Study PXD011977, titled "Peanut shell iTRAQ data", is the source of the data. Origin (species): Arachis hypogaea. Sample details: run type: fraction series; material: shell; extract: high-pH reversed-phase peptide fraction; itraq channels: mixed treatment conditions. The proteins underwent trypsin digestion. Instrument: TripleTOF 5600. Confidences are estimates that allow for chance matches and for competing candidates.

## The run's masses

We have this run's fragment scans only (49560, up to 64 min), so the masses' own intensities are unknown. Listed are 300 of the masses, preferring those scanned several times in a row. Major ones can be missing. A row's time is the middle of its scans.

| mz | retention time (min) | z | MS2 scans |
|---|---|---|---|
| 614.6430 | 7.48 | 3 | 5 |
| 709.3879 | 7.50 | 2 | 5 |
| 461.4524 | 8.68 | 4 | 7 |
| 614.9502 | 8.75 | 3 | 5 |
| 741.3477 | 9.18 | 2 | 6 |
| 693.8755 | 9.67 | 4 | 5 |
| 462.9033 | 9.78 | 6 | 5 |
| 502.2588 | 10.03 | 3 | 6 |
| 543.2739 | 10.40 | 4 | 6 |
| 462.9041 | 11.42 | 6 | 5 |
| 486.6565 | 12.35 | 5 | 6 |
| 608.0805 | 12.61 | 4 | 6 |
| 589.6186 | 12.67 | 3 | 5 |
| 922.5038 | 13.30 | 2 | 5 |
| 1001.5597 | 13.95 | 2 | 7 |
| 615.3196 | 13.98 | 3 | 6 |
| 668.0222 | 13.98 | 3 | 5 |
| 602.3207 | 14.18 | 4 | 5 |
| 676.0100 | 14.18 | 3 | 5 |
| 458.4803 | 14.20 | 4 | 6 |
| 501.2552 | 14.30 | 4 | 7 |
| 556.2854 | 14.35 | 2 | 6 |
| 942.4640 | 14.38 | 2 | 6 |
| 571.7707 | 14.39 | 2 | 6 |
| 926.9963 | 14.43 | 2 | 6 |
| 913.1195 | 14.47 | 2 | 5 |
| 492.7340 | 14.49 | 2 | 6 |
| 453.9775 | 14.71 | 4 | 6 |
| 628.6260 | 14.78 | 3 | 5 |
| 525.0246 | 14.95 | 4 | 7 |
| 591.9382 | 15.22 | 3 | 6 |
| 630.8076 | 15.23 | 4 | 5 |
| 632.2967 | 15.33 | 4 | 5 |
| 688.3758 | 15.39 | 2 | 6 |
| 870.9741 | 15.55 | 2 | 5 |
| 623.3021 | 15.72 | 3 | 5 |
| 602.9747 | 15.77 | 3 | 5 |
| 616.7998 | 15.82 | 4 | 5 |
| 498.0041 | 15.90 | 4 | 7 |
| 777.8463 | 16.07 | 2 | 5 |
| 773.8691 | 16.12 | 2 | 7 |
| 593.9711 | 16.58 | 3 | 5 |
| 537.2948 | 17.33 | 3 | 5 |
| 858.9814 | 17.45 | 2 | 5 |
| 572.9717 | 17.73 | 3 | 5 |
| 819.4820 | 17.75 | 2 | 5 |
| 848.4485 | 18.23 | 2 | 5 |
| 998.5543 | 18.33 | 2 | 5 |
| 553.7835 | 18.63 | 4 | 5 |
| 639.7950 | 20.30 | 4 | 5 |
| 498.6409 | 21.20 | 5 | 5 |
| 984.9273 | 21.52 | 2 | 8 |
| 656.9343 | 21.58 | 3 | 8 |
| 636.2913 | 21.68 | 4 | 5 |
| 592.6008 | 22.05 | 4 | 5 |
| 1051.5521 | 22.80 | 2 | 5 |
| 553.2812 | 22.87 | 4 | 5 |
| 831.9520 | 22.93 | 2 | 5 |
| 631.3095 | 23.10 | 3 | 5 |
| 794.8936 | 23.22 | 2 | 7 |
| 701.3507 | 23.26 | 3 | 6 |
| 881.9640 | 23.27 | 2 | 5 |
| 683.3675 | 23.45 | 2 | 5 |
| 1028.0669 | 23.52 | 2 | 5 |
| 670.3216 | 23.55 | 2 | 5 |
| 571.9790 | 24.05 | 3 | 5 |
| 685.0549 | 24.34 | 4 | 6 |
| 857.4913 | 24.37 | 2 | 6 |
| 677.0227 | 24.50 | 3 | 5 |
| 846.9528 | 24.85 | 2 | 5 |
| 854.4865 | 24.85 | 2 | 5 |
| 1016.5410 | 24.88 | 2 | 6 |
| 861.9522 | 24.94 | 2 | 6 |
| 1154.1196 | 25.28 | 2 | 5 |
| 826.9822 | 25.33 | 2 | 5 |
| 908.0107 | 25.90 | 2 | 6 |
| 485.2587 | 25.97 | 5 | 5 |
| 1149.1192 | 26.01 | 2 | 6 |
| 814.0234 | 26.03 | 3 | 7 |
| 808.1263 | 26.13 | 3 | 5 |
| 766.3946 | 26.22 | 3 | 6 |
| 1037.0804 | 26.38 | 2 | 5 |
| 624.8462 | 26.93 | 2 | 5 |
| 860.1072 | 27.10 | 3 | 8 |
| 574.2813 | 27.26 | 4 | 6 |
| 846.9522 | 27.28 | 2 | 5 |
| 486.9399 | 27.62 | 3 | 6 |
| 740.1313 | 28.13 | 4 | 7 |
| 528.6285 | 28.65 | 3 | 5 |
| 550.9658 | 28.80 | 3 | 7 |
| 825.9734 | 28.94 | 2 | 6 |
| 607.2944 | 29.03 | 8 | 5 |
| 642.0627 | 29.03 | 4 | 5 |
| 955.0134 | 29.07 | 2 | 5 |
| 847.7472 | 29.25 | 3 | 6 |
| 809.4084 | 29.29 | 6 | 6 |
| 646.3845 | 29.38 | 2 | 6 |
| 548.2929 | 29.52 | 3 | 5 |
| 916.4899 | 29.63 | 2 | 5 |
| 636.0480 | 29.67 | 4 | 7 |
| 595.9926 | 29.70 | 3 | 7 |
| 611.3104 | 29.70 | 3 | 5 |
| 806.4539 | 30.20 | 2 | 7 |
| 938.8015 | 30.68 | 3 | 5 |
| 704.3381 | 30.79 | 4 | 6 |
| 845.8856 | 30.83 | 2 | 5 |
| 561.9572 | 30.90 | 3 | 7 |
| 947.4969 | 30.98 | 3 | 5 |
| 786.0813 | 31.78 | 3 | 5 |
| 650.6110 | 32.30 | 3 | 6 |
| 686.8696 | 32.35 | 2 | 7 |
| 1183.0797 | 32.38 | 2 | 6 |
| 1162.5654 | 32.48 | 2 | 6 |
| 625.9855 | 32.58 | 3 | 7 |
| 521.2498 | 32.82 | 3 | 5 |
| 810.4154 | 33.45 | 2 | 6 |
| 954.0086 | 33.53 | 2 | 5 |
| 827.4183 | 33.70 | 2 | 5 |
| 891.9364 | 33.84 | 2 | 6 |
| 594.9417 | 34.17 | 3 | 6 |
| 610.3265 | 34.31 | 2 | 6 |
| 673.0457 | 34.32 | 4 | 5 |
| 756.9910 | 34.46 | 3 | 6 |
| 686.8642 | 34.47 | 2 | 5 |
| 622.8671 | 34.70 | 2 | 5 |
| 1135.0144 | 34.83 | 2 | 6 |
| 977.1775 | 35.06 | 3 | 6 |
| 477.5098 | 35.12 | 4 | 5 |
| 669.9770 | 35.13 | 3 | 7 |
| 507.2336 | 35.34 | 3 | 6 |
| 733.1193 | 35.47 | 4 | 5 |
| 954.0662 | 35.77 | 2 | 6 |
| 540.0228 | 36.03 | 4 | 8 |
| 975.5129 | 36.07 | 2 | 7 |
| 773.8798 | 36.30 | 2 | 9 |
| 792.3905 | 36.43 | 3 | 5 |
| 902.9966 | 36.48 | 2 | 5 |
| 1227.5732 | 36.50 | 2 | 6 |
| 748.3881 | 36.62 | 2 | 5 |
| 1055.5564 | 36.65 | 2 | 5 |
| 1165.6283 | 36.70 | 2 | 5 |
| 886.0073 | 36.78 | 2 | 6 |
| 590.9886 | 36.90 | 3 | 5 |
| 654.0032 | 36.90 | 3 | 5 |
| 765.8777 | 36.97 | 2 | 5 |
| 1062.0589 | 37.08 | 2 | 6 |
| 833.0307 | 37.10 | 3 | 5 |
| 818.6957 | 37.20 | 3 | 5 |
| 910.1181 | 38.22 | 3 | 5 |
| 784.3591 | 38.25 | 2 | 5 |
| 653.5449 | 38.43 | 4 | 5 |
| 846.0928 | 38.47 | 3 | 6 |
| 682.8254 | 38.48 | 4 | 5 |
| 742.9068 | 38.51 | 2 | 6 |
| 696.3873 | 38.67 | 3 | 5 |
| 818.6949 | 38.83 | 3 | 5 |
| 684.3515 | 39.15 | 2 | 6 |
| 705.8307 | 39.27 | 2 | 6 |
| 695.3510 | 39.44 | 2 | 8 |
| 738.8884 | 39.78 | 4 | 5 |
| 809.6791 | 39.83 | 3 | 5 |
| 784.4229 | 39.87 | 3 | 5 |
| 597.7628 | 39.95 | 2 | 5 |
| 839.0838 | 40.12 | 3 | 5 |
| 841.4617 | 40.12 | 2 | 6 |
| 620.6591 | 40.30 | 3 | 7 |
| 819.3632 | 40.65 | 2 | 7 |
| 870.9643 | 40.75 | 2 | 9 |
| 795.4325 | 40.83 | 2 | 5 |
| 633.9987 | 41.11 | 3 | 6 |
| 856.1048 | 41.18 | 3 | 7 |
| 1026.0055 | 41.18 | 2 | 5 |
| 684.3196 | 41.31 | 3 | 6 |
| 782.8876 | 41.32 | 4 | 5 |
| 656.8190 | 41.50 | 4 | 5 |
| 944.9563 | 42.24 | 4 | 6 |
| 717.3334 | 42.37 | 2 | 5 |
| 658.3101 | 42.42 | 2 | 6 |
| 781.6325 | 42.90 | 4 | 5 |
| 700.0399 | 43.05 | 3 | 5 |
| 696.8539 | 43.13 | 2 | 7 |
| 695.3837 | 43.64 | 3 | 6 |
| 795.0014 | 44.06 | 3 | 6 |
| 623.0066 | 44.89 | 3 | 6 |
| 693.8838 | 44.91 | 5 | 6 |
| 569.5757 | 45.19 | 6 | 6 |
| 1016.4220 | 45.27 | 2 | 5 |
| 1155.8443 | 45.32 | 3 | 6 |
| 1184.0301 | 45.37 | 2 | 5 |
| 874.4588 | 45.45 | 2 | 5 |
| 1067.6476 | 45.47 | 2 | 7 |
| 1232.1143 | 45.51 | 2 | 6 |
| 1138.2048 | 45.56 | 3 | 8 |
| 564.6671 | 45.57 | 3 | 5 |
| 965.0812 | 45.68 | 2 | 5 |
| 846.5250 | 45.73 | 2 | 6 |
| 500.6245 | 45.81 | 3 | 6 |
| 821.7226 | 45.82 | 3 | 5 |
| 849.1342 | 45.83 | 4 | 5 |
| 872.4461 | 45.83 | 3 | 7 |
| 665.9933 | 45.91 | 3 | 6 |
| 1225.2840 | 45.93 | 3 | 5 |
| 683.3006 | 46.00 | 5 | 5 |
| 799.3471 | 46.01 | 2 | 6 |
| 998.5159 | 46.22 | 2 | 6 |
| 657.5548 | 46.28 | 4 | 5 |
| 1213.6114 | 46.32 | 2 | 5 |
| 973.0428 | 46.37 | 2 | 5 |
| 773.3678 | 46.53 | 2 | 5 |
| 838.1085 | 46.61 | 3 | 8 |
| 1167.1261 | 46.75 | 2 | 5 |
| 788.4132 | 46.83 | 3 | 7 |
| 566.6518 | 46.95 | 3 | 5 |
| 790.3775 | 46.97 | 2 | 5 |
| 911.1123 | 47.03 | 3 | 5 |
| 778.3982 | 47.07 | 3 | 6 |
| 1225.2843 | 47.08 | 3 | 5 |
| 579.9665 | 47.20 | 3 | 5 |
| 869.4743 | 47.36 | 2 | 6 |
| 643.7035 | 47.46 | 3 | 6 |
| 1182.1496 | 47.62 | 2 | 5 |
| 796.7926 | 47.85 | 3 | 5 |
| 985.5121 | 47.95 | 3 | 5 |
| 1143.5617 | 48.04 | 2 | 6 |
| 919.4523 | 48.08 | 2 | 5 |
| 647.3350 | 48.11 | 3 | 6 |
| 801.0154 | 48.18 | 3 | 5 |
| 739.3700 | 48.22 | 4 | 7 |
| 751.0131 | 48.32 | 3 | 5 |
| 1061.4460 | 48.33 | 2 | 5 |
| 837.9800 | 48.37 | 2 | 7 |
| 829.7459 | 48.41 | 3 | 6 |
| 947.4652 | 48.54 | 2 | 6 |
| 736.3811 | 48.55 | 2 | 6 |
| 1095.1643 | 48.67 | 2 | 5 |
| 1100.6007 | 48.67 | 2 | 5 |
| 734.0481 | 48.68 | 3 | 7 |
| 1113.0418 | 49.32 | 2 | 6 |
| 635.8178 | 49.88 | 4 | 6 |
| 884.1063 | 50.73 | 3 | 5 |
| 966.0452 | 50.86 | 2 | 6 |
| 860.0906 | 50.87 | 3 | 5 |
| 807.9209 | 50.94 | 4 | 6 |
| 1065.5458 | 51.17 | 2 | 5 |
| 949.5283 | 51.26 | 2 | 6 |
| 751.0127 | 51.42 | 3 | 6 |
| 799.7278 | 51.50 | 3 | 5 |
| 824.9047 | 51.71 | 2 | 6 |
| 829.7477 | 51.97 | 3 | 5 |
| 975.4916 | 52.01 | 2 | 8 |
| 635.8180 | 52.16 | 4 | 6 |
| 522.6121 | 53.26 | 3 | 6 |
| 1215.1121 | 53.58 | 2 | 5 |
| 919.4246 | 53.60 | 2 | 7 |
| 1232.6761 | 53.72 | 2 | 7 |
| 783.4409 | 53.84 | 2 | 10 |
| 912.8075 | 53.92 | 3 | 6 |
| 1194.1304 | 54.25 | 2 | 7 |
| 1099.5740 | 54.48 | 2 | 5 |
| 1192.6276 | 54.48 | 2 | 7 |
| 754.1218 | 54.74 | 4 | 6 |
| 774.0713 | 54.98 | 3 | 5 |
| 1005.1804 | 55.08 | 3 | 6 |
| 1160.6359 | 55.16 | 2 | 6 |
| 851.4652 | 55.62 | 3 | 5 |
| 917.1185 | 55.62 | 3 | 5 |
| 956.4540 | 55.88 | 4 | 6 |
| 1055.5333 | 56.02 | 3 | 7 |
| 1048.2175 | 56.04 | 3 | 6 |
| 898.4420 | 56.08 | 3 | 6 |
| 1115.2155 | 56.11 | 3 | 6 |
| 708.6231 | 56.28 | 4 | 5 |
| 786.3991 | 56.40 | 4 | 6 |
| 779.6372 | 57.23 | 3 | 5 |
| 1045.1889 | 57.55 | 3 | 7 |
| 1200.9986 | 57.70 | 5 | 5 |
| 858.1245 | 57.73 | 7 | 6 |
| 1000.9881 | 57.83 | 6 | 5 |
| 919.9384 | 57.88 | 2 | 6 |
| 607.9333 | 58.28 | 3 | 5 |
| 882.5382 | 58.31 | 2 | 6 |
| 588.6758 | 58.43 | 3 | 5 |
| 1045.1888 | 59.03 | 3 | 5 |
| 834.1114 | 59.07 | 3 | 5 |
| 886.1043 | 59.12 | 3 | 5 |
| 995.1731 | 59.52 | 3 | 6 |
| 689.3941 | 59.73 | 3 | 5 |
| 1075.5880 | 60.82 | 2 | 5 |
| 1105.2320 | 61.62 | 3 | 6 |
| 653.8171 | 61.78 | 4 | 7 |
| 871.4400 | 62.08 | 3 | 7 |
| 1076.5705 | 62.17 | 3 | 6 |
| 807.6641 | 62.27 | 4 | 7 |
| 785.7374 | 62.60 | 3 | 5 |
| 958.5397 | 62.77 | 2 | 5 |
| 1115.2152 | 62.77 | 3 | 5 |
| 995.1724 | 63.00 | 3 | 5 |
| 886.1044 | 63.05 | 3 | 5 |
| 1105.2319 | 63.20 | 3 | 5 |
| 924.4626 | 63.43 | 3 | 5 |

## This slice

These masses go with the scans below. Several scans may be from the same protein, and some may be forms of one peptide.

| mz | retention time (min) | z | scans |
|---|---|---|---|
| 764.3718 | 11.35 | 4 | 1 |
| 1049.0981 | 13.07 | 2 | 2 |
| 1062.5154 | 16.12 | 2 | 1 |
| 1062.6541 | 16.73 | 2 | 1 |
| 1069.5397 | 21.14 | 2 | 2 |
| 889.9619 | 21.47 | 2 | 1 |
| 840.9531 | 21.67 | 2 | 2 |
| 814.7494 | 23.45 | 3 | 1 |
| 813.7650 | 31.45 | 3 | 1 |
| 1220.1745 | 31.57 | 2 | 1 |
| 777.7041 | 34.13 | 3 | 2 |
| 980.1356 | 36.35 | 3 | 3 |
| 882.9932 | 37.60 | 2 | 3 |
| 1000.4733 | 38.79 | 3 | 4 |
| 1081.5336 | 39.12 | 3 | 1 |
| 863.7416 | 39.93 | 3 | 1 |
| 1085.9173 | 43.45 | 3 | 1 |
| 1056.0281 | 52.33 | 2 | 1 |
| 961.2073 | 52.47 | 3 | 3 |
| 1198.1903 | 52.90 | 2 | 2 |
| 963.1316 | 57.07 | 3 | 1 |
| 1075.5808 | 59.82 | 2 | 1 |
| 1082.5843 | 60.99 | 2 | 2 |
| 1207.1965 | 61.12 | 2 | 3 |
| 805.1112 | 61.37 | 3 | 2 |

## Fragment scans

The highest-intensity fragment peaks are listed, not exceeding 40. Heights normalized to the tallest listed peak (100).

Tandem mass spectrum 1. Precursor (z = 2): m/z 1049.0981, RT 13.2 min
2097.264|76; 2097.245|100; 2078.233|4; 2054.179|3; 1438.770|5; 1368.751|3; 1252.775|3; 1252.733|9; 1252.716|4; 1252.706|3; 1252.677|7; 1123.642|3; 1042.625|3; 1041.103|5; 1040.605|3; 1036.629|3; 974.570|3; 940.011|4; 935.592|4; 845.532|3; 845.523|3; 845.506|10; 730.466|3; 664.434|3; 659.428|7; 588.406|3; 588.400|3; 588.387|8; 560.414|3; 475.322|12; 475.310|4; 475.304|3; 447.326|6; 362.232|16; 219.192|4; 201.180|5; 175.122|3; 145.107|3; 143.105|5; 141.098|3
Marked peaks:
y1: 175.12
y3: 664.43
y6: 935.59
y7: 1036.63
y8: 1123.64
y9: 1252.72
y11: 1438.77
b1: 362.23
b2: 475.32
b3: 588.40
b4: 659.43
b5: 730.47
b6: 845.51
b7: 974.57
a2: 447.33
a3: 560.41
prec-NH3²⁺: 1040.61
prec-NH3²⁺ iso1: 1041.10
Peptide call: [iTRAQ8plex]-GILAADESTGTIGK[iTRAQ8plex]R
ID confidence: 99%
Protein: Fructose-bisphosphate aldolase (Ahy_A07g032979, T2B9M0)

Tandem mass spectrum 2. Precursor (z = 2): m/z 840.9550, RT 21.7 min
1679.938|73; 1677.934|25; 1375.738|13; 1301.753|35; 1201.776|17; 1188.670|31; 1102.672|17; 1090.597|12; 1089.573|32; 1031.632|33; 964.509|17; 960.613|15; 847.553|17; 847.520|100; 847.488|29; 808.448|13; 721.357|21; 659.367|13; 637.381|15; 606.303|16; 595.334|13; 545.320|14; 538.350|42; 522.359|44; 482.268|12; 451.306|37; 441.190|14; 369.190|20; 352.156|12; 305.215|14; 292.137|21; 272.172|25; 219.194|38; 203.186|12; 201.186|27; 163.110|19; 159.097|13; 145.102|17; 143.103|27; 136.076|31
Marked peaks:
y1: 451.31
y2: 522.36
y3: 637.38
y5: 847.52
y6: 960.61
y7: 1031.63
y8: 1102.67
y9: 1201.78
b3: 352.16
b7: 721.36
immonium Y: 136.08
tag ion: 305.22
Peptide call: STYQVAALPLDAK[iTRAQ8plex]
ID confidence: 99%
Protein: Perchloric acid soluble translation inhibitor protein (Ahy_A07g031297, B4UWE2)

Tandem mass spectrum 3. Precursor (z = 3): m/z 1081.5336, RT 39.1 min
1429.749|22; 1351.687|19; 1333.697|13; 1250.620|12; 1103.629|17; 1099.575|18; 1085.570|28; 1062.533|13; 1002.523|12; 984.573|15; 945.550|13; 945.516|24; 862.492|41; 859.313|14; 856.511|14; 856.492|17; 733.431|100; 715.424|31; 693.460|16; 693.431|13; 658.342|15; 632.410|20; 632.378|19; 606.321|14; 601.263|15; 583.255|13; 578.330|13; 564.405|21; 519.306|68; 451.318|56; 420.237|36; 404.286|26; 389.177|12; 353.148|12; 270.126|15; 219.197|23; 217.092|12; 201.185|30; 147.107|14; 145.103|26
Marked peaks:
y1: 451.32
y2: 564.41
y3: 693.43
y4: 856.51
y5: 984.57
b1: 404.29
b2: 519.31
b3: 632.38
b4: 733.43
b6: 945.52
b7: 1002.52
b8: 1103.63
b9: 1250.62
b10: 1351.69
y4-NH3²⁺: 420.24
b4-H2O: 715.42
b8-H2O: 1085.57
b10-H2O: 1333.70
Peptide call: [iTRAQ8plex]-VDLTPDGTFTFSASAGSADNQYELK[iTRAQ8plex]
ID confidence: 99%
Protein: Co-chaperone protein p23 (Ahy_A06g027034, A0A445CMF2)

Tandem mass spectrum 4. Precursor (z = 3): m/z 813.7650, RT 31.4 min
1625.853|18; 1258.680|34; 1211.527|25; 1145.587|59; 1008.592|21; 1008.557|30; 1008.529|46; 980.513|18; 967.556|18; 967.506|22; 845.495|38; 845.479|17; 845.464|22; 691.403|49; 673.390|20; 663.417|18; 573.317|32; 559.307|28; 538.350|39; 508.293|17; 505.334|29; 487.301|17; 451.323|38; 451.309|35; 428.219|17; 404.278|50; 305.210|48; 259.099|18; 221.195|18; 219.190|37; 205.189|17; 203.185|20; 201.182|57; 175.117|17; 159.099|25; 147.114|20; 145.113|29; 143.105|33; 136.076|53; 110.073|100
Marked peaks:
y1: 451.32
y2: 538.35
y7: 967.56
b1: 404.28
b2: 505.33
b3: 691.40
b5: 845.48
b6: 1008.56
b7: 1145.59
b7²⁺: 573.32
b8: 1258.68
b2-H2O: 487.30
b3-H2O: 673.39
a3: 663.42
immonium H: 110.07
immonium Y: 136.08
tag ion: 305.21
Peptide call: [iTRAQ8plex]-VTWPGYHIITSAAEASK[iTRAQ8plex]
ID confidence: 99%
Protein: Pectinesterase (Ahy_A05g025042, A0A445D7V0)

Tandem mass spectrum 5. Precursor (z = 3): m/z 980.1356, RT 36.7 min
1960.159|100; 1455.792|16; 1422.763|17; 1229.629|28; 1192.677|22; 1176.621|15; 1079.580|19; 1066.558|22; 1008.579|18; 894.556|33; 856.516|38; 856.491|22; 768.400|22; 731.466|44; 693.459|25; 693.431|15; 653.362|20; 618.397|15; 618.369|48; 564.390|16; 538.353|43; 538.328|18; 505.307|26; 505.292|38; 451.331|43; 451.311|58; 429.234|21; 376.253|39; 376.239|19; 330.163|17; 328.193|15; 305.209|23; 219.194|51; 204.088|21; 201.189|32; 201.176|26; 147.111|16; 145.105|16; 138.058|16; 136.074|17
Against scan 3, this peptide measures about 304.19 Da lighter. Recurring here: that scan's y1, y3 and y4. Shifted by that mass: scan 3's b3 to 328.19, b4 to 429.23.
Marked peaks:
y1: 451.31
y2: 564.39
y3: 693.43
y4: 856.52
b3: 328.19
b4: 429.23
immonium Y: 136.07
tag ion: 305.21
Peptide call: VDLTPDGTFTFSASAGSADNQYELK[iTRAQ8plex]
ID confidence: 90%
Protein: Co-chaperone protein p23 (Ahy_A06g027034, A0A445CMF2)

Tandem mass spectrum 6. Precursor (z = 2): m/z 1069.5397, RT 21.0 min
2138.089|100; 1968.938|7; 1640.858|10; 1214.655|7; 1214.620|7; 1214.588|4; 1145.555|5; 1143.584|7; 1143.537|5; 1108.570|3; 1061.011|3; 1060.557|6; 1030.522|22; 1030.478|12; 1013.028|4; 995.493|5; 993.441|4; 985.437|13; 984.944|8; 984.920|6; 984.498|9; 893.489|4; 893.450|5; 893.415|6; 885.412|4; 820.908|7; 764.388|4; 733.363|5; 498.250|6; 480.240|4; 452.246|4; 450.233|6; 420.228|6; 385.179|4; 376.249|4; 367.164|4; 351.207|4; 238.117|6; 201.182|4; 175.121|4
Marked peaks:
y1: 175.12
y7: 764.39
y8: 893.45
y9: 1030.52
y10: 1143.58
y11: 1214.62
y15: 1640.86
y15²⁺: 820.91
y16²⁺: 885.41
y18²⁺: 984.50
y19²⁺: 1013.03
b5: 498.25
b10: 995.49
b11: 1108.57
b4-H2O: 351.21
b5-H2O: 480.24
prec-H2O²⁺: 1060.56
prec-NH3²⁺: 1061.01
prec: 2138.09
Peptide call: IGPTEPSELAIHENAYGLAR
ID confidence: 99%
Protein: Fructose-bisphosphate aldolase (Ahy_A07g032979, T2B9M0)

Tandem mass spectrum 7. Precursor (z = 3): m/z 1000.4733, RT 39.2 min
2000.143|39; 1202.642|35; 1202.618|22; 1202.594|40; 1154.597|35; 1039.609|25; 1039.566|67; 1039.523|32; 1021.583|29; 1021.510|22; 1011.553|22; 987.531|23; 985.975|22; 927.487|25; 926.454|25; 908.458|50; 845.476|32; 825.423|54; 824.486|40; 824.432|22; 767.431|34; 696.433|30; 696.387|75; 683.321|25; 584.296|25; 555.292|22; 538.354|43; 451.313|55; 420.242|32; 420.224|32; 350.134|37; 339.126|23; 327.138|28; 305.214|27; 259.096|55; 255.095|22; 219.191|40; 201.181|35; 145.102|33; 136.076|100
Marked peaks:
y1: 451.31
y2: 538.35
y4: 696.43
y5: 767.43
y6: 824.49
y10: 1154.60
b1: 420.24
b3: 696.39
b4: 825.42
b5: 926.45
b6: 1039.57
b7: 1202.62
b5-H2O: 908.46
b6-H2O: 1021.58
a2: 555.29
int(YY): 327.14
int(YGE): 350.13
immonium Y: 136.08
tag ion: 305.21
Peptide call: [iTRAQ8plex]-DYLETLYYGEYMN[Deamidated]SGAGAGTSK[iTRAQ8plex]
ID confidence: 65%
Lower-ranked matches: [iTRAQ8plex]-DYLETLYYGEYMNSGAGAGTSK[iTRAQ8plex] at M+1 (5%); none of these (30%)
The extra dalton could be deamidation or an isotope peak.
Protein: Pectinesterase (Ahy_A05g025042, A0A445D7V0), if the peptide is right

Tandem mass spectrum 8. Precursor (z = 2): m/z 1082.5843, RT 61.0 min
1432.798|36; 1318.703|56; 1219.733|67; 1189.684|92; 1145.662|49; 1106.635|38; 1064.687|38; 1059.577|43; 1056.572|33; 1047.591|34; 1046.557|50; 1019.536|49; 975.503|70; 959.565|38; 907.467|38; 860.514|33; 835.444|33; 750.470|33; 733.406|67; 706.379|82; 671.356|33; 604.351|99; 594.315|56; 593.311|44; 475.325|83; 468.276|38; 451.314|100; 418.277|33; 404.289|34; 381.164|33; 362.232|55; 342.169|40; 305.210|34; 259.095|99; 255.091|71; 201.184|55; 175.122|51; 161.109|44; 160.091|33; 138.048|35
Marked peaks:
y1: 175.12
y5: 593.31
y6: 706.38
y7: 835.44
y9: 1019.54
y11: 1189.68
y12: 1318.70
b1: 362.23
b2: 475.33
b3: 604.35
b4: 733.41
b6: 975.50
b7: 1046.56
b8: 1145.66
int(EE): 259.10
tag ion: 305.21
Peptide call: [iTRAQ8plex]-GLEELEAVLAELGYTPR
ID confidence: 99%
Protein: Uncharacterized protein (Ahy_A10g047953, A0A445B3X4)

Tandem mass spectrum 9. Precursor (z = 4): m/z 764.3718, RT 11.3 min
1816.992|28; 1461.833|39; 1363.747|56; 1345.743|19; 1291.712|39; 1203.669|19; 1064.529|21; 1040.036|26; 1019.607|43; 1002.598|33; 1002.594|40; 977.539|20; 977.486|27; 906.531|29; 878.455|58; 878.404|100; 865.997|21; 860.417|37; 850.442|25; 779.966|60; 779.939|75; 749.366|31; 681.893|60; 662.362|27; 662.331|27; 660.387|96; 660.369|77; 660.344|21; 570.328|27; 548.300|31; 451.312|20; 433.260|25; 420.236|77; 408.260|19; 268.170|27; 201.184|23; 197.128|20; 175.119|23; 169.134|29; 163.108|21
Marked peaks:
y1: 175.12
y6: 570.33
y10: 1019.61
y13: 1291.71
y14²⁺: 681.89
y15: 1461.83
y16²⁺: 779.94
y19: 1816.99
b1: 420.24
b2: 548.30
b3: 662.33
b4: 749.37
b5: 878.40
b6: 977.49
b7: 1064.53
y10-NH3: 1002.59
y12-NH3: 1203.67
y14-NH3: 1345.74
b5-H2O: 860.42
int(PV-CO): 169.13
int(PV): 197.13
Peptide call: [iTRAQ8plex]-DQNSEVSSSSGNPVAASNPPVRPAGLGR
ID confidence: 99%
Protein: a variant or close relative of AIG1-type G domain-containing protein (Ahy_A02g007260, A0A445EC73)

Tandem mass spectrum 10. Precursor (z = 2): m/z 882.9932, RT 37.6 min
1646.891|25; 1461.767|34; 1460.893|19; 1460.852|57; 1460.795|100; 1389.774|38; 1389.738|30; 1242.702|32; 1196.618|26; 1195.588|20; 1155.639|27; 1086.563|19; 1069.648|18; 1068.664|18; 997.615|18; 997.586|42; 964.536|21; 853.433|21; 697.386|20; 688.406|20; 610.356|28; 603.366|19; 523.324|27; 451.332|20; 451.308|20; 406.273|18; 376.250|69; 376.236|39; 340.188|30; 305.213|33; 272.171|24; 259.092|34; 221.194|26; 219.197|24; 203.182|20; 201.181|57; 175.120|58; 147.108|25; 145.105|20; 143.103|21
Marked peaks:
y1: 175.12
y6: 688.41
y9: 997.62
y10: 1068.66
y12: 1242.70
y13: 1389.77
b1: 376.25
b2: 523.32
b3: 610.36
b4: 697.39
b7: 964.54
tag ion: 305.21
Peptide call: [iTRAQ8plex]-AFSSAPVISLAIER
ID confidence: 99%
Protein: Coatomer subunit alpha (Ahy_A09g042704, A0A445BGN3)

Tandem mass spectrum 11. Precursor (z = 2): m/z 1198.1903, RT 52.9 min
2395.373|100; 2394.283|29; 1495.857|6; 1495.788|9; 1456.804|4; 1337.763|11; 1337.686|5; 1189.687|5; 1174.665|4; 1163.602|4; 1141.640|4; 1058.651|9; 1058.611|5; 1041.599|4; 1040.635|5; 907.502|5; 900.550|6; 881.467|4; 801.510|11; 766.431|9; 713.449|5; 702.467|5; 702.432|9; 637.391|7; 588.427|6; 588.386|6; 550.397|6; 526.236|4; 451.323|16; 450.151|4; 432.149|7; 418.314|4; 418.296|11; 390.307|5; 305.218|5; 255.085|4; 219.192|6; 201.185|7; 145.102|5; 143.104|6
Marked peaks:
y1: 451.32
y2: 637.39
y3: 766.43
y4: 881.47
y6: 1141.64
y8: 1337.76
y10: 1495.79
b1: 418.30
b3: 588.39
b4: 702.43
b5: 801.51
b6: 900.55
b8: 1058.65
b8-H2O: 1040.64
b8-NH3: 1041.60
a1: 390.31
prec-NH3²⁺: 1189.69
prec: 2395.37
Peptide call: [iTRAQ8plex]-IVANVVGTPVLFDEWK[iTRAQ8plex]
ID confidence: 99%
Protein: Aspartate aminotransferase (Ahy_B06g085641, A0A444YV53)

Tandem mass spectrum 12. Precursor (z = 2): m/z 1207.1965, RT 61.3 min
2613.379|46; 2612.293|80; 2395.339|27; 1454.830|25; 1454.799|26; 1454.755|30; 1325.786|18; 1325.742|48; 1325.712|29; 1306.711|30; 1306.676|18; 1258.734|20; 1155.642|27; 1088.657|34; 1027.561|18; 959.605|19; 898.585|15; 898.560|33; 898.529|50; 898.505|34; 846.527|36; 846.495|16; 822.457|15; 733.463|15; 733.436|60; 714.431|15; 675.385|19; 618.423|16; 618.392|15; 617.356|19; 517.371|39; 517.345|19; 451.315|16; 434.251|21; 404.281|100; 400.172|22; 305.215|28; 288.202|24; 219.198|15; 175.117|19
Marked peaks:
y1: 175.12
y2: 288.20
y5: 617.36
y8: 898.53
y9: 1027.56
y10: 1155.64
y12: 1325.74
y13: 1454.80
y16²⁺: 898.51
b1: 404.28
b2: 517.37
b3: 618.42
b4: 733.44
b5: 846.53
b6: 959.61
b7: 1088.66
b9: 1258.73
tag ion: 305.22
Peptide call: [iTRAQ8plex]-VLTDLIEGLQEPALSLELR
ID confidence: 99%
Protein: phosphoglucomutase (alpha-D-glucose-1,6-bisphosphate-dependent) (Ahy_A09g041484, A0A445BCX8)

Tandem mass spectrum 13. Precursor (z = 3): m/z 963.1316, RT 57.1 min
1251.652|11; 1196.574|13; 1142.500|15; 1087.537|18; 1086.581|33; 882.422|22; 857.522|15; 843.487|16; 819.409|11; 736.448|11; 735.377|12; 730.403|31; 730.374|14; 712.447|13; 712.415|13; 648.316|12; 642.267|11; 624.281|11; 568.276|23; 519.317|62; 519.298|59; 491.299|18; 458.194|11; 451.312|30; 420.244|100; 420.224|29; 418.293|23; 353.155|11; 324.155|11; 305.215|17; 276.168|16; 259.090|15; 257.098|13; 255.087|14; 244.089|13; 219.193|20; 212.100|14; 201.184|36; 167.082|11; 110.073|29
Marked peaks:
y2: 276.17
y6: 648.32
y7: 735.38
y8: 882.42
y11: 1196.57
b5: 458.19
b11: 1142.50
b7-H2O: 642.27
immonium H: 110.07
Peptide call: [Acetyl]-AGTGETTMTHLPPEILTNVFSAVSDTR
ID confidence: 90%
Protein: COI1 F-box domain-containing protein (Ahy_B08g093333, A0A444Y5V9)

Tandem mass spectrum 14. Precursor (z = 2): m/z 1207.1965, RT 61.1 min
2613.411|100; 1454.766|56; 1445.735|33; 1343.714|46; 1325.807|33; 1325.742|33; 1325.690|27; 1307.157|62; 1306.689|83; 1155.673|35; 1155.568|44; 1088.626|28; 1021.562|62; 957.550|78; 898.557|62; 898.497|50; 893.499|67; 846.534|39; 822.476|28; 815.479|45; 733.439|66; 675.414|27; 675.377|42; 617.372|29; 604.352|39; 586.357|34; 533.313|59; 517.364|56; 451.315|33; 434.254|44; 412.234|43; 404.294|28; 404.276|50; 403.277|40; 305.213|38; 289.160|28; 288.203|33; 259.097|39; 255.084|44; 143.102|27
The same precursor as scan 12 and at about the same time. Shared peaks include scan 12's b1, b2, b4, b5, y2, y5, y12 and y16²⁺.
Marked peaks:
y2: 288.20
y5: 617.37
y8: 898.56
y10: 1155.67
y12: 1325.74
y13: 1454.77
y16²⁺: 898.50
b1: 404.28
b2: 517.36
b4: 733.44
b5: 846.53
b7: 1088.63
tag ion: 305.21
Peptide call: [iTRAQ8plex]-VLTDLIEGLQEPALSLELR
ID confidence: 99%
Protein: phosphoglucomutase (alpha-D-glucose-1,6-bisphosphate-dependent) (Ahy_A09g041484, A0A445BCX8)

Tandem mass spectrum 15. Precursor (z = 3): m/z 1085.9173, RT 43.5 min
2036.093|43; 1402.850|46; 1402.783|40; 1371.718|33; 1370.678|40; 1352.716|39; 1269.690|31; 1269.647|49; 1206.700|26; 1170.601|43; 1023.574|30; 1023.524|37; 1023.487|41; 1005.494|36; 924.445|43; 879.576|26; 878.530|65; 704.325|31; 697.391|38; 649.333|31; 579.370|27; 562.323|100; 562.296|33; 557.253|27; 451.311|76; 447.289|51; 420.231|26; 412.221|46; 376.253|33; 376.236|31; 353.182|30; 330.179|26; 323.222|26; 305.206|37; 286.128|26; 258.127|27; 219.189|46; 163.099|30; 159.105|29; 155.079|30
Marked peaks:
y1: 451.31
y2: 579.37
y4: 878.53
y7: 1206.70
y9: 1402.85
b1: 376.25
b2: 447.29
b3: 562.32
b4: 649.33
b7: 924.45
b8: 1023.52
b9: 1170.60
b10: 1269.65
b11: 1370.68
b8-H2O: 1005.49
b11-H2O: 1352.72
int(PG): 155.08
int(PTPG): 353.18
tag ion: 305.21
Peptide call: [iTRAQ8plex]-AAN[Deamidated]STSSVFVTPTPGMPVSQIWIQK[iTRAQ8plex]
ID confidence: 98%
Protein: Coatomer subunit alpha (Ahy_A09g042704, A0A445BGN3)

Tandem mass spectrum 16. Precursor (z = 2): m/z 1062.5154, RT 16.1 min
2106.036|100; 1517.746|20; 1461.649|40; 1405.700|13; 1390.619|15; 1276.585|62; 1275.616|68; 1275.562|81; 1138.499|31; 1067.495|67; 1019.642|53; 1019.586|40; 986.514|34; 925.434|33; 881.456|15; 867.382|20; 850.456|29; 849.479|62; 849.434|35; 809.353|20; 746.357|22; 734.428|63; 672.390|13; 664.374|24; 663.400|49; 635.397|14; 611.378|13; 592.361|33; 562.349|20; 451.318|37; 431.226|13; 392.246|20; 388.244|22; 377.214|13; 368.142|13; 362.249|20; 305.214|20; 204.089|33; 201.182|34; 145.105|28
Marked peaks:
y8: 925.43
y10: 1067.50
y11: 1138.50
y12: 1275.62
y13: 1390.62
y14: 1461.65
b1: 392.25
b3: 592.36
b4: 663.40
b5: 734.43
b6: 849.48
b7: 986.51
b13: 1517.75
a4: 635.40
tag ion: 305.21
Peptide call: [iTRAQ8plex]-SSLAADHAAAGNFETAMR
ID confidence: 99%
Protein: Coatomer subunit alpha (Ahy_A09g042704, A0A445BGN3)

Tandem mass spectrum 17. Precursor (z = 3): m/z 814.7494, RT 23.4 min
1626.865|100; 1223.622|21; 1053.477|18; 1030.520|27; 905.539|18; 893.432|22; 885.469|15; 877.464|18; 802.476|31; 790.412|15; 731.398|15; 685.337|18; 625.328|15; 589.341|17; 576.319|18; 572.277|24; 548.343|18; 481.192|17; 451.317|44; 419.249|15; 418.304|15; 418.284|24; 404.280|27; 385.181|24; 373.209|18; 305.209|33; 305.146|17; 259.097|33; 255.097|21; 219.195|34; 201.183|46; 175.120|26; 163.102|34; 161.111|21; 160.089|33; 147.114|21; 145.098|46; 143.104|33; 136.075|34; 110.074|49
Compared with scan 6, this peptide measures about 304.16 Da heavier. The peaks in common include that scan's y1, y8 and y9.
Marked peaks:
y1: 175.12
y8: 893.43
y9: 1030.52
y16²⁺: 885.47
b1: 418.30
b5: 802.48
int(GPTE): 385.18
immonium H: 110.07
immonium Y: 136.08
Peptide call: [iTRAQ8plex]-IGPTEPSELAIHENAYGLAR
ID confidence: 90%
Protein: Fructose-bisphosphate aldolase (Ahy_A07g032979, T2B9M0)

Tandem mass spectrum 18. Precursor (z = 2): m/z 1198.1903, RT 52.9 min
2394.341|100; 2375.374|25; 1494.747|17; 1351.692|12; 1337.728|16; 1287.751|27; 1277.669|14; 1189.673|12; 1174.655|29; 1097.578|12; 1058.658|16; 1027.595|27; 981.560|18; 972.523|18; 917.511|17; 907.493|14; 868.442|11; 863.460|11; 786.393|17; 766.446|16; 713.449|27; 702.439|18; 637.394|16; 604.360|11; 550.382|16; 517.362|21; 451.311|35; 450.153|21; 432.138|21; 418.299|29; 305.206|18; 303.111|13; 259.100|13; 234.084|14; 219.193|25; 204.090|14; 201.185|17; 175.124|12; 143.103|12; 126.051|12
The same precursor as scan 11 and at about the same time. Shared peaks include that scan's b1, b4, b8, y2 and y3.
Marked peaks:
y1: 451.31
y2: 637.39
y3: 766.45
y8: 1337.73
b1: 418.30
b2: 517.36
b4: 702.44
b8: 1058.66
y4-H2O: 863.46
prec-NH3²⁺: 1189.67
tag ion: 305.21
Peptide call: [iTRAQ8plex]-IVANVVGTPVLFDEWK[iTRAQ8plex]
ID confidence: 90%
Protein: Aspartate aminotransferase (Ahy_B06g085641, A0A444YV53)

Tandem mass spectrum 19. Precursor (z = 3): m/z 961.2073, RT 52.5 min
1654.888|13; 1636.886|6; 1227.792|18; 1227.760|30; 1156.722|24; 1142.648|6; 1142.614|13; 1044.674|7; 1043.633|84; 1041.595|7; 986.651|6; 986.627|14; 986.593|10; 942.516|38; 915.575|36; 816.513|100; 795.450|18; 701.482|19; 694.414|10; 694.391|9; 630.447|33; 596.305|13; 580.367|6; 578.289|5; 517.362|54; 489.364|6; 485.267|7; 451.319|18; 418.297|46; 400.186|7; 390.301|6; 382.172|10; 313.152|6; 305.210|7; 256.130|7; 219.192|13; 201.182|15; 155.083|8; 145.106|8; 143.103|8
Marked peaks:
y1: 451.32
y2: 580.37
y3: 694.41
y4: 795.45
y5: 942.52
y6: 1041.60
y7: 1142.65
y13: 1654.89
b1: 418.30
b2: 517.36
b3: 630.45
b4: 701.48
b5: 816.51
b6: 915.58
b7: 986.63
b8: 1043.63
b9: 1156.72
b10: 1227.76
y13-H2O: 1636.89
a1: 390.30
a2: 489.36
int(PG): 155.08
int(PGT): 256.13
int(PGTG): 313.15
int(PGTGS): 400.19
tag ion: 305.21
Peptide call: [iTRAQ8plex]-LVIADVAGLAPGTGSLTVFTNEK[iTRAQ8plex]
ID confidence: 99%
Protein: Aminomethyltransferase (Ahy_B04g069470, A0A444ZCQ0)

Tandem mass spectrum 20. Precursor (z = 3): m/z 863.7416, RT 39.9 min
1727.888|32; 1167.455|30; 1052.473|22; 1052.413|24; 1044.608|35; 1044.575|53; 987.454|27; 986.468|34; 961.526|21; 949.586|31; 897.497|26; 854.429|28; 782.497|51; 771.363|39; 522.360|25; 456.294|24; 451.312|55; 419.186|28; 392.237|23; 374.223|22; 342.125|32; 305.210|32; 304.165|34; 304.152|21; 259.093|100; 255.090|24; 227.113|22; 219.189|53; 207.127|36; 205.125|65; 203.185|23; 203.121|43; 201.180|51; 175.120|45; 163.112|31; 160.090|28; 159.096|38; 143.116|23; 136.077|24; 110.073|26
Marked peaks:
y1: 175.12
y4: 456.29
y7: 782.50
y8: 897.50
y9: 1044.58
b1: 392.24
b4: 771.36
b6: 986.47
b5-H2O: 854.43
int(PED): 342.13
immonium Y: 136.08
tag ion: 305.21
Peptide call: [iTRAQ8plex]-SSYETNPEDAFFN[Deamidated]QVVALPR
ID confidence: 85%
Lower-ranked matches: none of these (15%)
Protein: Enhancer of mRNA-decapping protein 4 WD40 repeat region domain-containing protein (Ahy_B04g069650, A0A444ZD55)

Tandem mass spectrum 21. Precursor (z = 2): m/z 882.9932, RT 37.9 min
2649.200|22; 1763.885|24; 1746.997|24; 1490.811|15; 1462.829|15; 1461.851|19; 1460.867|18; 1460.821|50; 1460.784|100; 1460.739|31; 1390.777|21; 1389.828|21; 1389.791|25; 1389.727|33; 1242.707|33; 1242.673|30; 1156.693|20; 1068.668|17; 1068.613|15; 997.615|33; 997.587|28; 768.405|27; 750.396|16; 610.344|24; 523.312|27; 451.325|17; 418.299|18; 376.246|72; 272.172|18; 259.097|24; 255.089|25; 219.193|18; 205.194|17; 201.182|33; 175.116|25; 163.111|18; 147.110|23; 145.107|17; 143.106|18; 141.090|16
Same precursor as scan 10 and at about the same time. The peaks in common include that scan's b1, b2, b3, y1, y9, y10, y12 and y13.
Marked peaks:
y1: 175.12
y9: 997.62
y10: 1068.67
y12: 1242.71
y13: 1389.79
b1: 376.25
b2: 523.31
b3: 610.34
b5: 768.41
b12: 1461.85
b5-H2O: 750.40
y13 iso1: 1390.78
Peptide call: [iTRAQ8plex]-AFSSAPVISLAIER
ID confidence: 99%
Protein: Coatomer subunit alpha (Ahy_A09g042704, A0A445BGN3)

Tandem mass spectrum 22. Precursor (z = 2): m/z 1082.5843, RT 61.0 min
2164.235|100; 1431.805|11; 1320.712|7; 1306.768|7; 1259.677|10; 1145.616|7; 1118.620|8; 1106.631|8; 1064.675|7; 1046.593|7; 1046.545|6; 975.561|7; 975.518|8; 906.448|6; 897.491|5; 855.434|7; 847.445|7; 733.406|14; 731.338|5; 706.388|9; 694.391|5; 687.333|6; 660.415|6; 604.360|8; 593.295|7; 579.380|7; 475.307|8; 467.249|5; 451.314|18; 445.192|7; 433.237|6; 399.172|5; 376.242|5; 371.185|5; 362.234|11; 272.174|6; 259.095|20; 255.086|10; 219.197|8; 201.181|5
Same precursor as scan 8 and at about the same time. Shared peaks include that scan's b1, b3, b4, b6, b7 and y6.
Marked peaks:
y2: 272.17
y5: 593.30
y6: 706.39
y8: 906.45
y10: 1118.62
y13: 1431.81
b1: 362.23
b2: 475.31
b3: 604.36
b4: 733.41
b6: 975.52
b7: 1046.55
b8: 1145.62
Peptide call: [iTRAQ8plex]-GLEELEAVLAELGYTPR
ID confidence: 99%
Protein: Uncharacterized protein (Ahy_A10g047953, A0A445B3X4)

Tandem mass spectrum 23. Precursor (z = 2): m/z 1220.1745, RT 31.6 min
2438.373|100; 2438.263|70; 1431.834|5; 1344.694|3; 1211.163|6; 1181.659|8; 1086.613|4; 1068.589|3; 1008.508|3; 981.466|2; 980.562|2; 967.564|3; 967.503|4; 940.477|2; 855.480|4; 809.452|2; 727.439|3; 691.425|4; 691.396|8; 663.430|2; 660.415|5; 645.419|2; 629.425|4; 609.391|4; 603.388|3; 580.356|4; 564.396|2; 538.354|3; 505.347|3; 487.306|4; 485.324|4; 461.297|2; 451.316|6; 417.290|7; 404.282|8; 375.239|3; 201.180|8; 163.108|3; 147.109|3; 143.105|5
The same neutral mass as scan 4, in a different charge state and at about the same time. Shared peaks include scan 4's b1, b3, y1, y2 and y7.
Marked peaks:
y1: 451.32
y2: 538.35
y3: 609.39
y5: 809.45
y7: 967.56
y8: 1068.59
y9: 1181.66
y11: 1431.83
b1: 404.28
b2: 505.35
b3: 691.40
b6: 1008.51
b2-H2O: 487.31
a3: 663.43
a6: 980.56
prec-H2O²⁺: 1211.16
Peptide call: [iTRAQ8plex]-VTWPGYHIITSAAEASK[iTRAQ8plex]
ID confidence: 99%
Protein: Pectinesterase (Ahy_A05g025042, A0A445D7V0)

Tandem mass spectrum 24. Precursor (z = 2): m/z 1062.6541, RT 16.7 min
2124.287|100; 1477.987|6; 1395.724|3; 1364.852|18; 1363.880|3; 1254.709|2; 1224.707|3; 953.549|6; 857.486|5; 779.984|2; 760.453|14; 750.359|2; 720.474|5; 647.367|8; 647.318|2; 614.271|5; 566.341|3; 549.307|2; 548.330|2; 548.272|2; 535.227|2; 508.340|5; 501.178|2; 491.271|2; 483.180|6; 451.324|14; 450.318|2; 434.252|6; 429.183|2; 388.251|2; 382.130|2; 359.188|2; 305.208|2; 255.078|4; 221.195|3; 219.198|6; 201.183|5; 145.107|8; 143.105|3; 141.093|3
Marked peaks:
y1: 451.32
y2: 566.34
y7: 1364.85
y8: 1477.99
b1: 434.25
b2: 491.27
b4: 647.37
b5: 760.45
b6: 857.49
b10²⁺: 779.98
y2-H2O: 548.33
y2-NH3: 549.31
prec: 2124.29
tag ion: 305.21
Peptide call: [iTRAQ8plex]-EGGVLPGIK[iTRAQ8plex]VDK[iTRAQ8plex]
ID confidence: 99%
Protein: Fructose-bisphosphate aldolase (Ahy_A07g032979, T2B9M0)

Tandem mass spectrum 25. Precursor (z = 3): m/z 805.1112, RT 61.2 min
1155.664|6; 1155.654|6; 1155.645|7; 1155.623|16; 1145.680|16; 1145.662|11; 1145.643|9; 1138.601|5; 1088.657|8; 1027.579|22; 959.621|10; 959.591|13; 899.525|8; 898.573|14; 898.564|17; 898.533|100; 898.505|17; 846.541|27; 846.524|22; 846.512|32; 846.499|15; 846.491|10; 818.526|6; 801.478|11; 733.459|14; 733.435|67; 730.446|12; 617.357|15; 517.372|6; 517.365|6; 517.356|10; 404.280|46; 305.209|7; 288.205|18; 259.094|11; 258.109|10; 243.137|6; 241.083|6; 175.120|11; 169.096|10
Same neutral mass as scan 12, at another charge and at about the same time. Recurring here: that scan's b7, y1, y2, y5, y8, y9, y10 and y16²⁺.
Marked peaks:
y1: 175.12
y2: 288.21
y5: 617.36
y6: 730.45
y7: 801.48
y8: 898.53
y9: 1027.58
y10: 1155.65
y16²⁺: 898.51
b1: 404.28
b2: 517.37
b4: 733.44
b5: 846.52
b6: 959.62
b7: 1088.66
b8: 1145.68
y10-NH3: 1138.60
a5: 818.53
int(PA): 169.10
int(IE): 243.14
int(QE): 258.11
tag ion: 305.21
y8 iso1: 899.53
Peptide call: [iTRAQ8plex]-VLTDLIEGLQEPALSLELR
ID confidence: 99%
Protein: phosphoglucomutase (alpha-D-glucose-1,6-bisphosphate-dependent) (Ahy_A09g041484, A0A445BCX8)

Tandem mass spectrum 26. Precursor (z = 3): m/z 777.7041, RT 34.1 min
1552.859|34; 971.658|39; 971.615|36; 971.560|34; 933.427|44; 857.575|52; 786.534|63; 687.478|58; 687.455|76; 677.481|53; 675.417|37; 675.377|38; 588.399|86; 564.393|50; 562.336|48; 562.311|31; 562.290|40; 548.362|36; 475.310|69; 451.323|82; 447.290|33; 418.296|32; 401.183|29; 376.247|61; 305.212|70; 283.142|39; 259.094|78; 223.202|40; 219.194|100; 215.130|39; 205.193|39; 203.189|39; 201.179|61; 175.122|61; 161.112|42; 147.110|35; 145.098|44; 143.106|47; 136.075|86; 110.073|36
Marked peaks:
y1: 175.12
b1: 376.25
b2: 447.29
b3: 562.31
b4: 675.42
immonium Y: 136.08
tag ion: 305.21
Peptide call: [iTRAQ8plex]-AADIYNQFTAENLANSER
ID confidence: 90%
Protein: a variant or close relative of phosphoglucomutase (alpha-D-glucose-1,6-bisphosphate-dependent) (Ahy_A09g041484, A0A445BCX8)

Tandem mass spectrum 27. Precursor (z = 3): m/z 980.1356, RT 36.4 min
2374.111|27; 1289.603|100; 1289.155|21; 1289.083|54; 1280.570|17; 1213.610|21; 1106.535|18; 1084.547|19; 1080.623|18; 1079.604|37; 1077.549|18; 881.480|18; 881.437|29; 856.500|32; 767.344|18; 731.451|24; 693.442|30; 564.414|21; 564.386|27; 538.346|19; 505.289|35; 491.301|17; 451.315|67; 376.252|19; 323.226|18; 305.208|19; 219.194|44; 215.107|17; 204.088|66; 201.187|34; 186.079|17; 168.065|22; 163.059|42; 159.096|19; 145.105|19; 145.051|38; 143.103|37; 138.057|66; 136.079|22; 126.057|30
The same precursor as scan 5 and at about the same time. The peaks in common include that scan's y1, y3 and y4.
Marked peaks:
y1: 451.32
y2: 564.41
y3: 693.44
y4: 856.50
y7: 1213.61
b2: 215.11
y6-H2O: 1080.62
tag ion: 305.21
Peptide call: VDLTPDGTFTFSASAGSADNQYELK[iTRAQ8plex]
ID confidence: 90%
Protein: Co-chaperone protein p23 (Ahy_A06g027034, A0A445CMF2)

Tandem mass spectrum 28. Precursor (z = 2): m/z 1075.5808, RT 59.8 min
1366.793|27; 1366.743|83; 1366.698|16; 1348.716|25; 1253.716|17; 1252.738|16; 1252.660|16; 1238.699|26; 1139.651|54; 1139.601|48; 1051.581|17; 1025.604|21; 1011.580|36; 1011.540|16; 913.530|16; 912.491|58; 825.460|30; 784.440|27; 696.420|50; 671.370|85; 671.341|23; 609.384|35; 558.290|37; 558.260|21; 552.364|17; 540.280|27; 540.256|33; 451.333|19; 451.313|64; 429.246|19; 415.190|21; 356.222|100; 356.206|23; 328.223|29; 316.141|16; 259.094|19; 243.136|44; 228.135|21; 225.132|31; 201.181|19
Marked peaks:
y1: 451.31
y2: 552.36
y3: 609.38
y4: 696.42
y5: 825.46
y6: 912.49
y7: 1025.60
y8: 1139.60
y9: 1252.74
y10: 1366.74
b2: 243.14
b3: 356.22
b5: 558.29
b6: 671.37
b7: 784.44
b9: 1011.58
b11: 1238.70
y10-H2O: 1348.72
b2-H2O: 225.13
b5-H2O: 540.26
a3: 328.22
int(IN): 228.14
Peptide call: [Acetyl]-SLLSDLINLNLSESGTK[iTRAQ8plex]
ID confidence: 99%
Protein: Glutamine synthetase (Ahy_A05g022752, A0A445D1F4)

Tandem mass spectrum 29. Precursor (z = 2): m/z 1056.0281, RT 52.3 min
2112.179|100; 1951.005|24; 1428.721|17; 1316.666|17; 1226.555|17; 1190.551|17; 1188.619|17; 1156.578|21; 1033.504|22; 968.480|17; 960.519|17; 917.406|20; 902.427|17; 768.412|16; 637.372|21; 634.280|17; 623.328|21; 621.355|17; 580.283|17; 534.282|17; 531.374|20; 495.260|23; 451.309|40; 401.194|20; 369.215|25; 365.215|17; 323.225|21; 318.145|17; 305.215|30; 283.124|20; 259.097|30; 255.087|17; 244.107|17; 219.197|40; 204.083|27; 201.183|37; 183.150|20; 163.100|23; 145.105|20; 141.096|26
Marked peaks: none made
Peptide call: no confident match

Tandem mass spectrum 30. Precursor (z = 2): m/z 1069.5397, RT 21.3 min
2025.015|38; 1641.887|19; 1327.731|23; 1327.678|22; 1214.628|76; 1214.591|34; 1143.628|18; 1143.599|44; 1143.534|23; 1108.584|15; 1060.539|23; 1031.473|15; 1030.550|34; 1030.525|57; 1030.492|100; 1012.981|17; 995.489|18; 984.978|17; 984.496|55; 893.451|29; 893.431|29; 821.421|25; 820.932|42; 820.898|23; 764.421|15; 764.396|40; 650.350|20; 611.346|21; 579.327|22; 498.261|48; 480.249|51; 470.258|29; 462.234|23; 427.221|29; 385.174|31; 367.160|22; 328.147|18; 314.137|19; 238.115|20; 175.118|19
Same precursor as scan 6 and at about the same time. The peaks in common include that scan's b10, b11, y1, y7, y8, y10, y11 and y18²⁺.
Marked peaks:
y1: 175.12
y5: 579.33
y6: 650.35
y7: 764.40
y8: 893.45
y9: 1030.49
y10: 1143.60
y11: 1214.63
y12: 1327.73
y15²⁺: 820.93
y18²⁺: 984.50
y19: 2025.02
y19²⁺: 1012.98
b5: 498.26
b10: 995.49
b11: 1108.58
b5-H2O: 480.25
a5: 470.26
prec-H2O²⁺: 1060.54
int(EPS): 314.14
int(PTE): 328.15
int(GPTE): 385.17
int(PSEL): 427.22
int(PSELAI): 611.35
y15²⁺ iso1: 821.42
Peptide call: IGPTEPSELAIHENAYGLAR
ID confidence: 99%
Protein: Fructose-bisphosphate aldolase (Ahy_A07g032979, T2B9M0)

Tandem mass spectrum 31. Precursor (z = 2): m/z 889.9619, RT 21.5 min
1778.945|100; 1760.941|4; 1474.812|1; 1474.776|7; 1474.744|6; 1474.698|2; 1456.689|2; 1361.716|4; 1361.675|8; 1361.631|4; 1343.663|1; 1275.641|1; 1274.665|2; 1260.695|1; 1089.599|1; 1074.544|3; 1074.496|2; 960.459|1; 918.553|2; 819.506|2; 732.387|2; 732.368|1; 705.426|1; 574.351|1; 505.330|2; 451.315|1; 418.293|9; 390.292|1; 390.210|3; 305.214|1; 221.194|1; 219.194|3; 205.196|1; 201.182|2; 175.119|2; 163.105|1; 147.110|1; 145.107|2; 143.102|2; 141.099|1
Marked peaks:
y1: 175.12
y3: 390.21
y6: 732.37
y8: 960.46
y9: 1074.50
y11: 1274.67
y12: 1361.68
b1: 418.29
b2: 505.33
b4: 705.43
b5: 819.51
b6: 918.55
b9: 1260.70
y12-H2O: 1343.66
b3-H2O: 574.35
a1: 390.29
prec: 1778.95
tag ion: 305.21
Peptide call: [iTRAQ8plex]-LSSINVENVETNR
ID confidence: 99%
Protein: Fructose-bisphosphate aldolase (Ahy_A07g032979, T2B9M0)

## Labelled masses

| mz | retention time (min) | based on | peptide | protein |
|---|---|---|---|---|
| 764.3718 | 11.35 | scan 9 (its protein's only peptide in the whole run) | [iTRAQ8plex]-DQNSEVSSSSGNPVAASNPPVRPAGLGR | a variant or close relative of AIG1-type G domain-containing protein (A0A445EC73) (rests on one peptide) |
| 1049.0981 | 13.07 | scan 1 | [iTRAQ8plex]-GILAADESTGTIGK[iTRAQ8plex]R | Fructose-bisphosphate aldolase (T2B9M0) |
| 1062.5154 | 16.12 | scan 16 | [iTRAQ8plex]-SSLAADHAAAGNFETAMR | Coatomer subunit alpha (A0A445BGN3) |
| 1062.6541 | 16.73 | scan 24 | [iTRAQ8plex]-EGGVLPGIK[iTRAQ8plex]VDK[iTRAQ8plex] | Fructose-bisphosphate aldolase (T2B9M0) |
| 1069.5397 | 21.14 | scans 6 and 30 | IGPTEPSELAIHENAYGLAR | Fructose-bisphosphate aldolase (T2B9M0) |
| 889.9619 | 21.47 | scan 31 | [iTRAQ8plex]-LSSINVENVETNR | Fructose-bisphosphate aldolase (T2B9M0) |
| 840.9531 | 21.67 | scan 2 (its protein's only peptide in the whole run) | STYQVAALPLDAK[iTRAQ8plex] | Perchloric acid soluble translation inhibitor protein (B4UWE2) (rests on one peptide) |
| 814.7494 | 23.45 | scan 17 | [iTRAQ8plex]-IGPTEPSELAIHENAYGLAR | Fructose-bisphosphate aldolase (T2B9M0) |
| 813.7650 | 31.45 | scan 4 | [iTRAQ8plex]-VTWPGYHIITSAAEASK[iTRAQ8plex] | Pectinesterase (A0A445D7V0) |
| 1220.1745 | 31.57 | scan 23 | [iTRAQ8plex]-VTWPGYHIITSAAEASK[iTRAQ8plex] | Pectinesterase (A0A445D7V0) |
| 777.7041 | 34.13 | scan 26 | [iTRAQ8plex]-AADIYNQFTAENLANSER | a variant or close relative of phosphoglucomutase (alpha-D-glucose-1,6-bisphosphate-dependent) (A0A445BCX8) |
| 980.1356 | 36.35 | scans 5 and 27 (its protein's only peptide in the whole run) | VDLTPDGTFTFSASAGSADNQYELK[iTRAQ8plex] | Co-chaperone protein p23 (A0A445CMF2) (rests on one peptide) |
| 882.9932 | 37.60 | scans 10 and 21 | [iTRAQ8plex]-AFSSAPVISLAIER | Coatomer subunit alpha (A0A445BGN3) |
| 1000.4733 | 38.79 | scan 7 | [iTRAQ8plex]-DYLETLYYGEYMN[Deamidated]SGAGAGTSK[iTRAQ8plex] (uncertain) | Pectinesterase (A0A445D7V0), if the peptide is right |
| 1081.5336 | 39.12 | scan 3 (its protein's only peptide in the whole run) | [iTRAQ8plex]-VDLTPDGTFTFSASAGSADNQYELK[iTRAQ8plex] | Co-chaperone protein p23 (A0A445CMF2) (rests on one peptide) |
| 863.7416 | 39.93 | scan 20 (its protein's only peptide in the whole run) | [iTRAQ8plex]-SSYETNPEDAFFN[Deamidated]QVVALPR | Enhancer of mRNA-decapping protein 4 WD40 repeat region domain-containing protein (A0A444ZD55) (rests on one peptide) |
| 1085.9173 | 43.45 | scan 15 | [iTRAQ8plex]-AAN[Deamidated]STSSVFVTPTPGMPVSQIWIQK[iTRAQ8plex] | Coatomer subunit alpha (A0A445BGN3) |
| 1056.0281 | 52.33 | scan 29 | unknown | - |
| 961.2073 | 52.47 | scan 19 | [iTRAQ8plex]-LVIADVAGLAPGTGSLTVFTNEK[iTRAQ8plex] | Aminomethyltransferase (A0A444ZCQ0) |
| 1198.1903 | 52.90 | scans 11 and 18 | [iTRAQ8plex]-IVANVVGTPVLFDEWK[iTRAQ8plex] | Aspartate aminotransferase (A0A444YV53) |
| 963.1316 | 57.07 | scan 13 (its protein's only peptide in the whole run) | [Acetyl]-AGTGETTMTHLPPEILTNVFSAVSDTR | COI1 F-box domain-containing protein (A0A444Y5V9) (rests on one peptide) |
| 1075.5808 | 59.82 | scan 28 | [Acetyl]-SLLSDLINLNLSESGTK[iTRAQ8plex] | Glutamine synthetase (A0A445D1F4) |
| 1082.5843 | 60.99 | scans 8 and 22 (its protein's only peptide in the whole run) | [iTRAQ8plex]-GLEELEAVLAELGYTPR | Uncharacterized protein (A0A445B3X4) (rests on one peptide) |
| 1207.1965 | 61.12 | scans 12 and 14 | [iTRAQ8plex]-VLTDLIEGLQEPALSLELR | phosphoglucomutase (alpha-D-glucose-1,6-bisphosphate-dependent) (A0A445BCX8) |
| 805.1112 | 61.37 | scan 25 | [iTRAQ8plex]-VLTDLIEGLQEPALSLELR | phosphoglucomutase (alpha-D-glucose-1,6-bisphosphate-dependent) (A0A445BCX8) |

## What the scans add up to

- Scans 1, 6, 17, 24, 30 and 31: 4 peptides of Fructose-bisphosphate aldolase (Ahy_A07g032979, T2B9M0). These scans cover residues 25-52, 95-106 and 149-168 of its 358 residues.
- Scans 10, 15, 16 and 21: 3 peptides of Coatomer subunit alpha (Ahy_A09g042704, A0A445BGN3). These scans cover residues 893-935 and 966-979 of its 1217 residues.
- Scans 12, 14, 25 and 26: 2 peptides of phosphoglucomutase (alpha-D-glucose-1,6-bisphosphate-dependent) (Ahy_A09g041484, A0A445BCX8) or of its close relatives.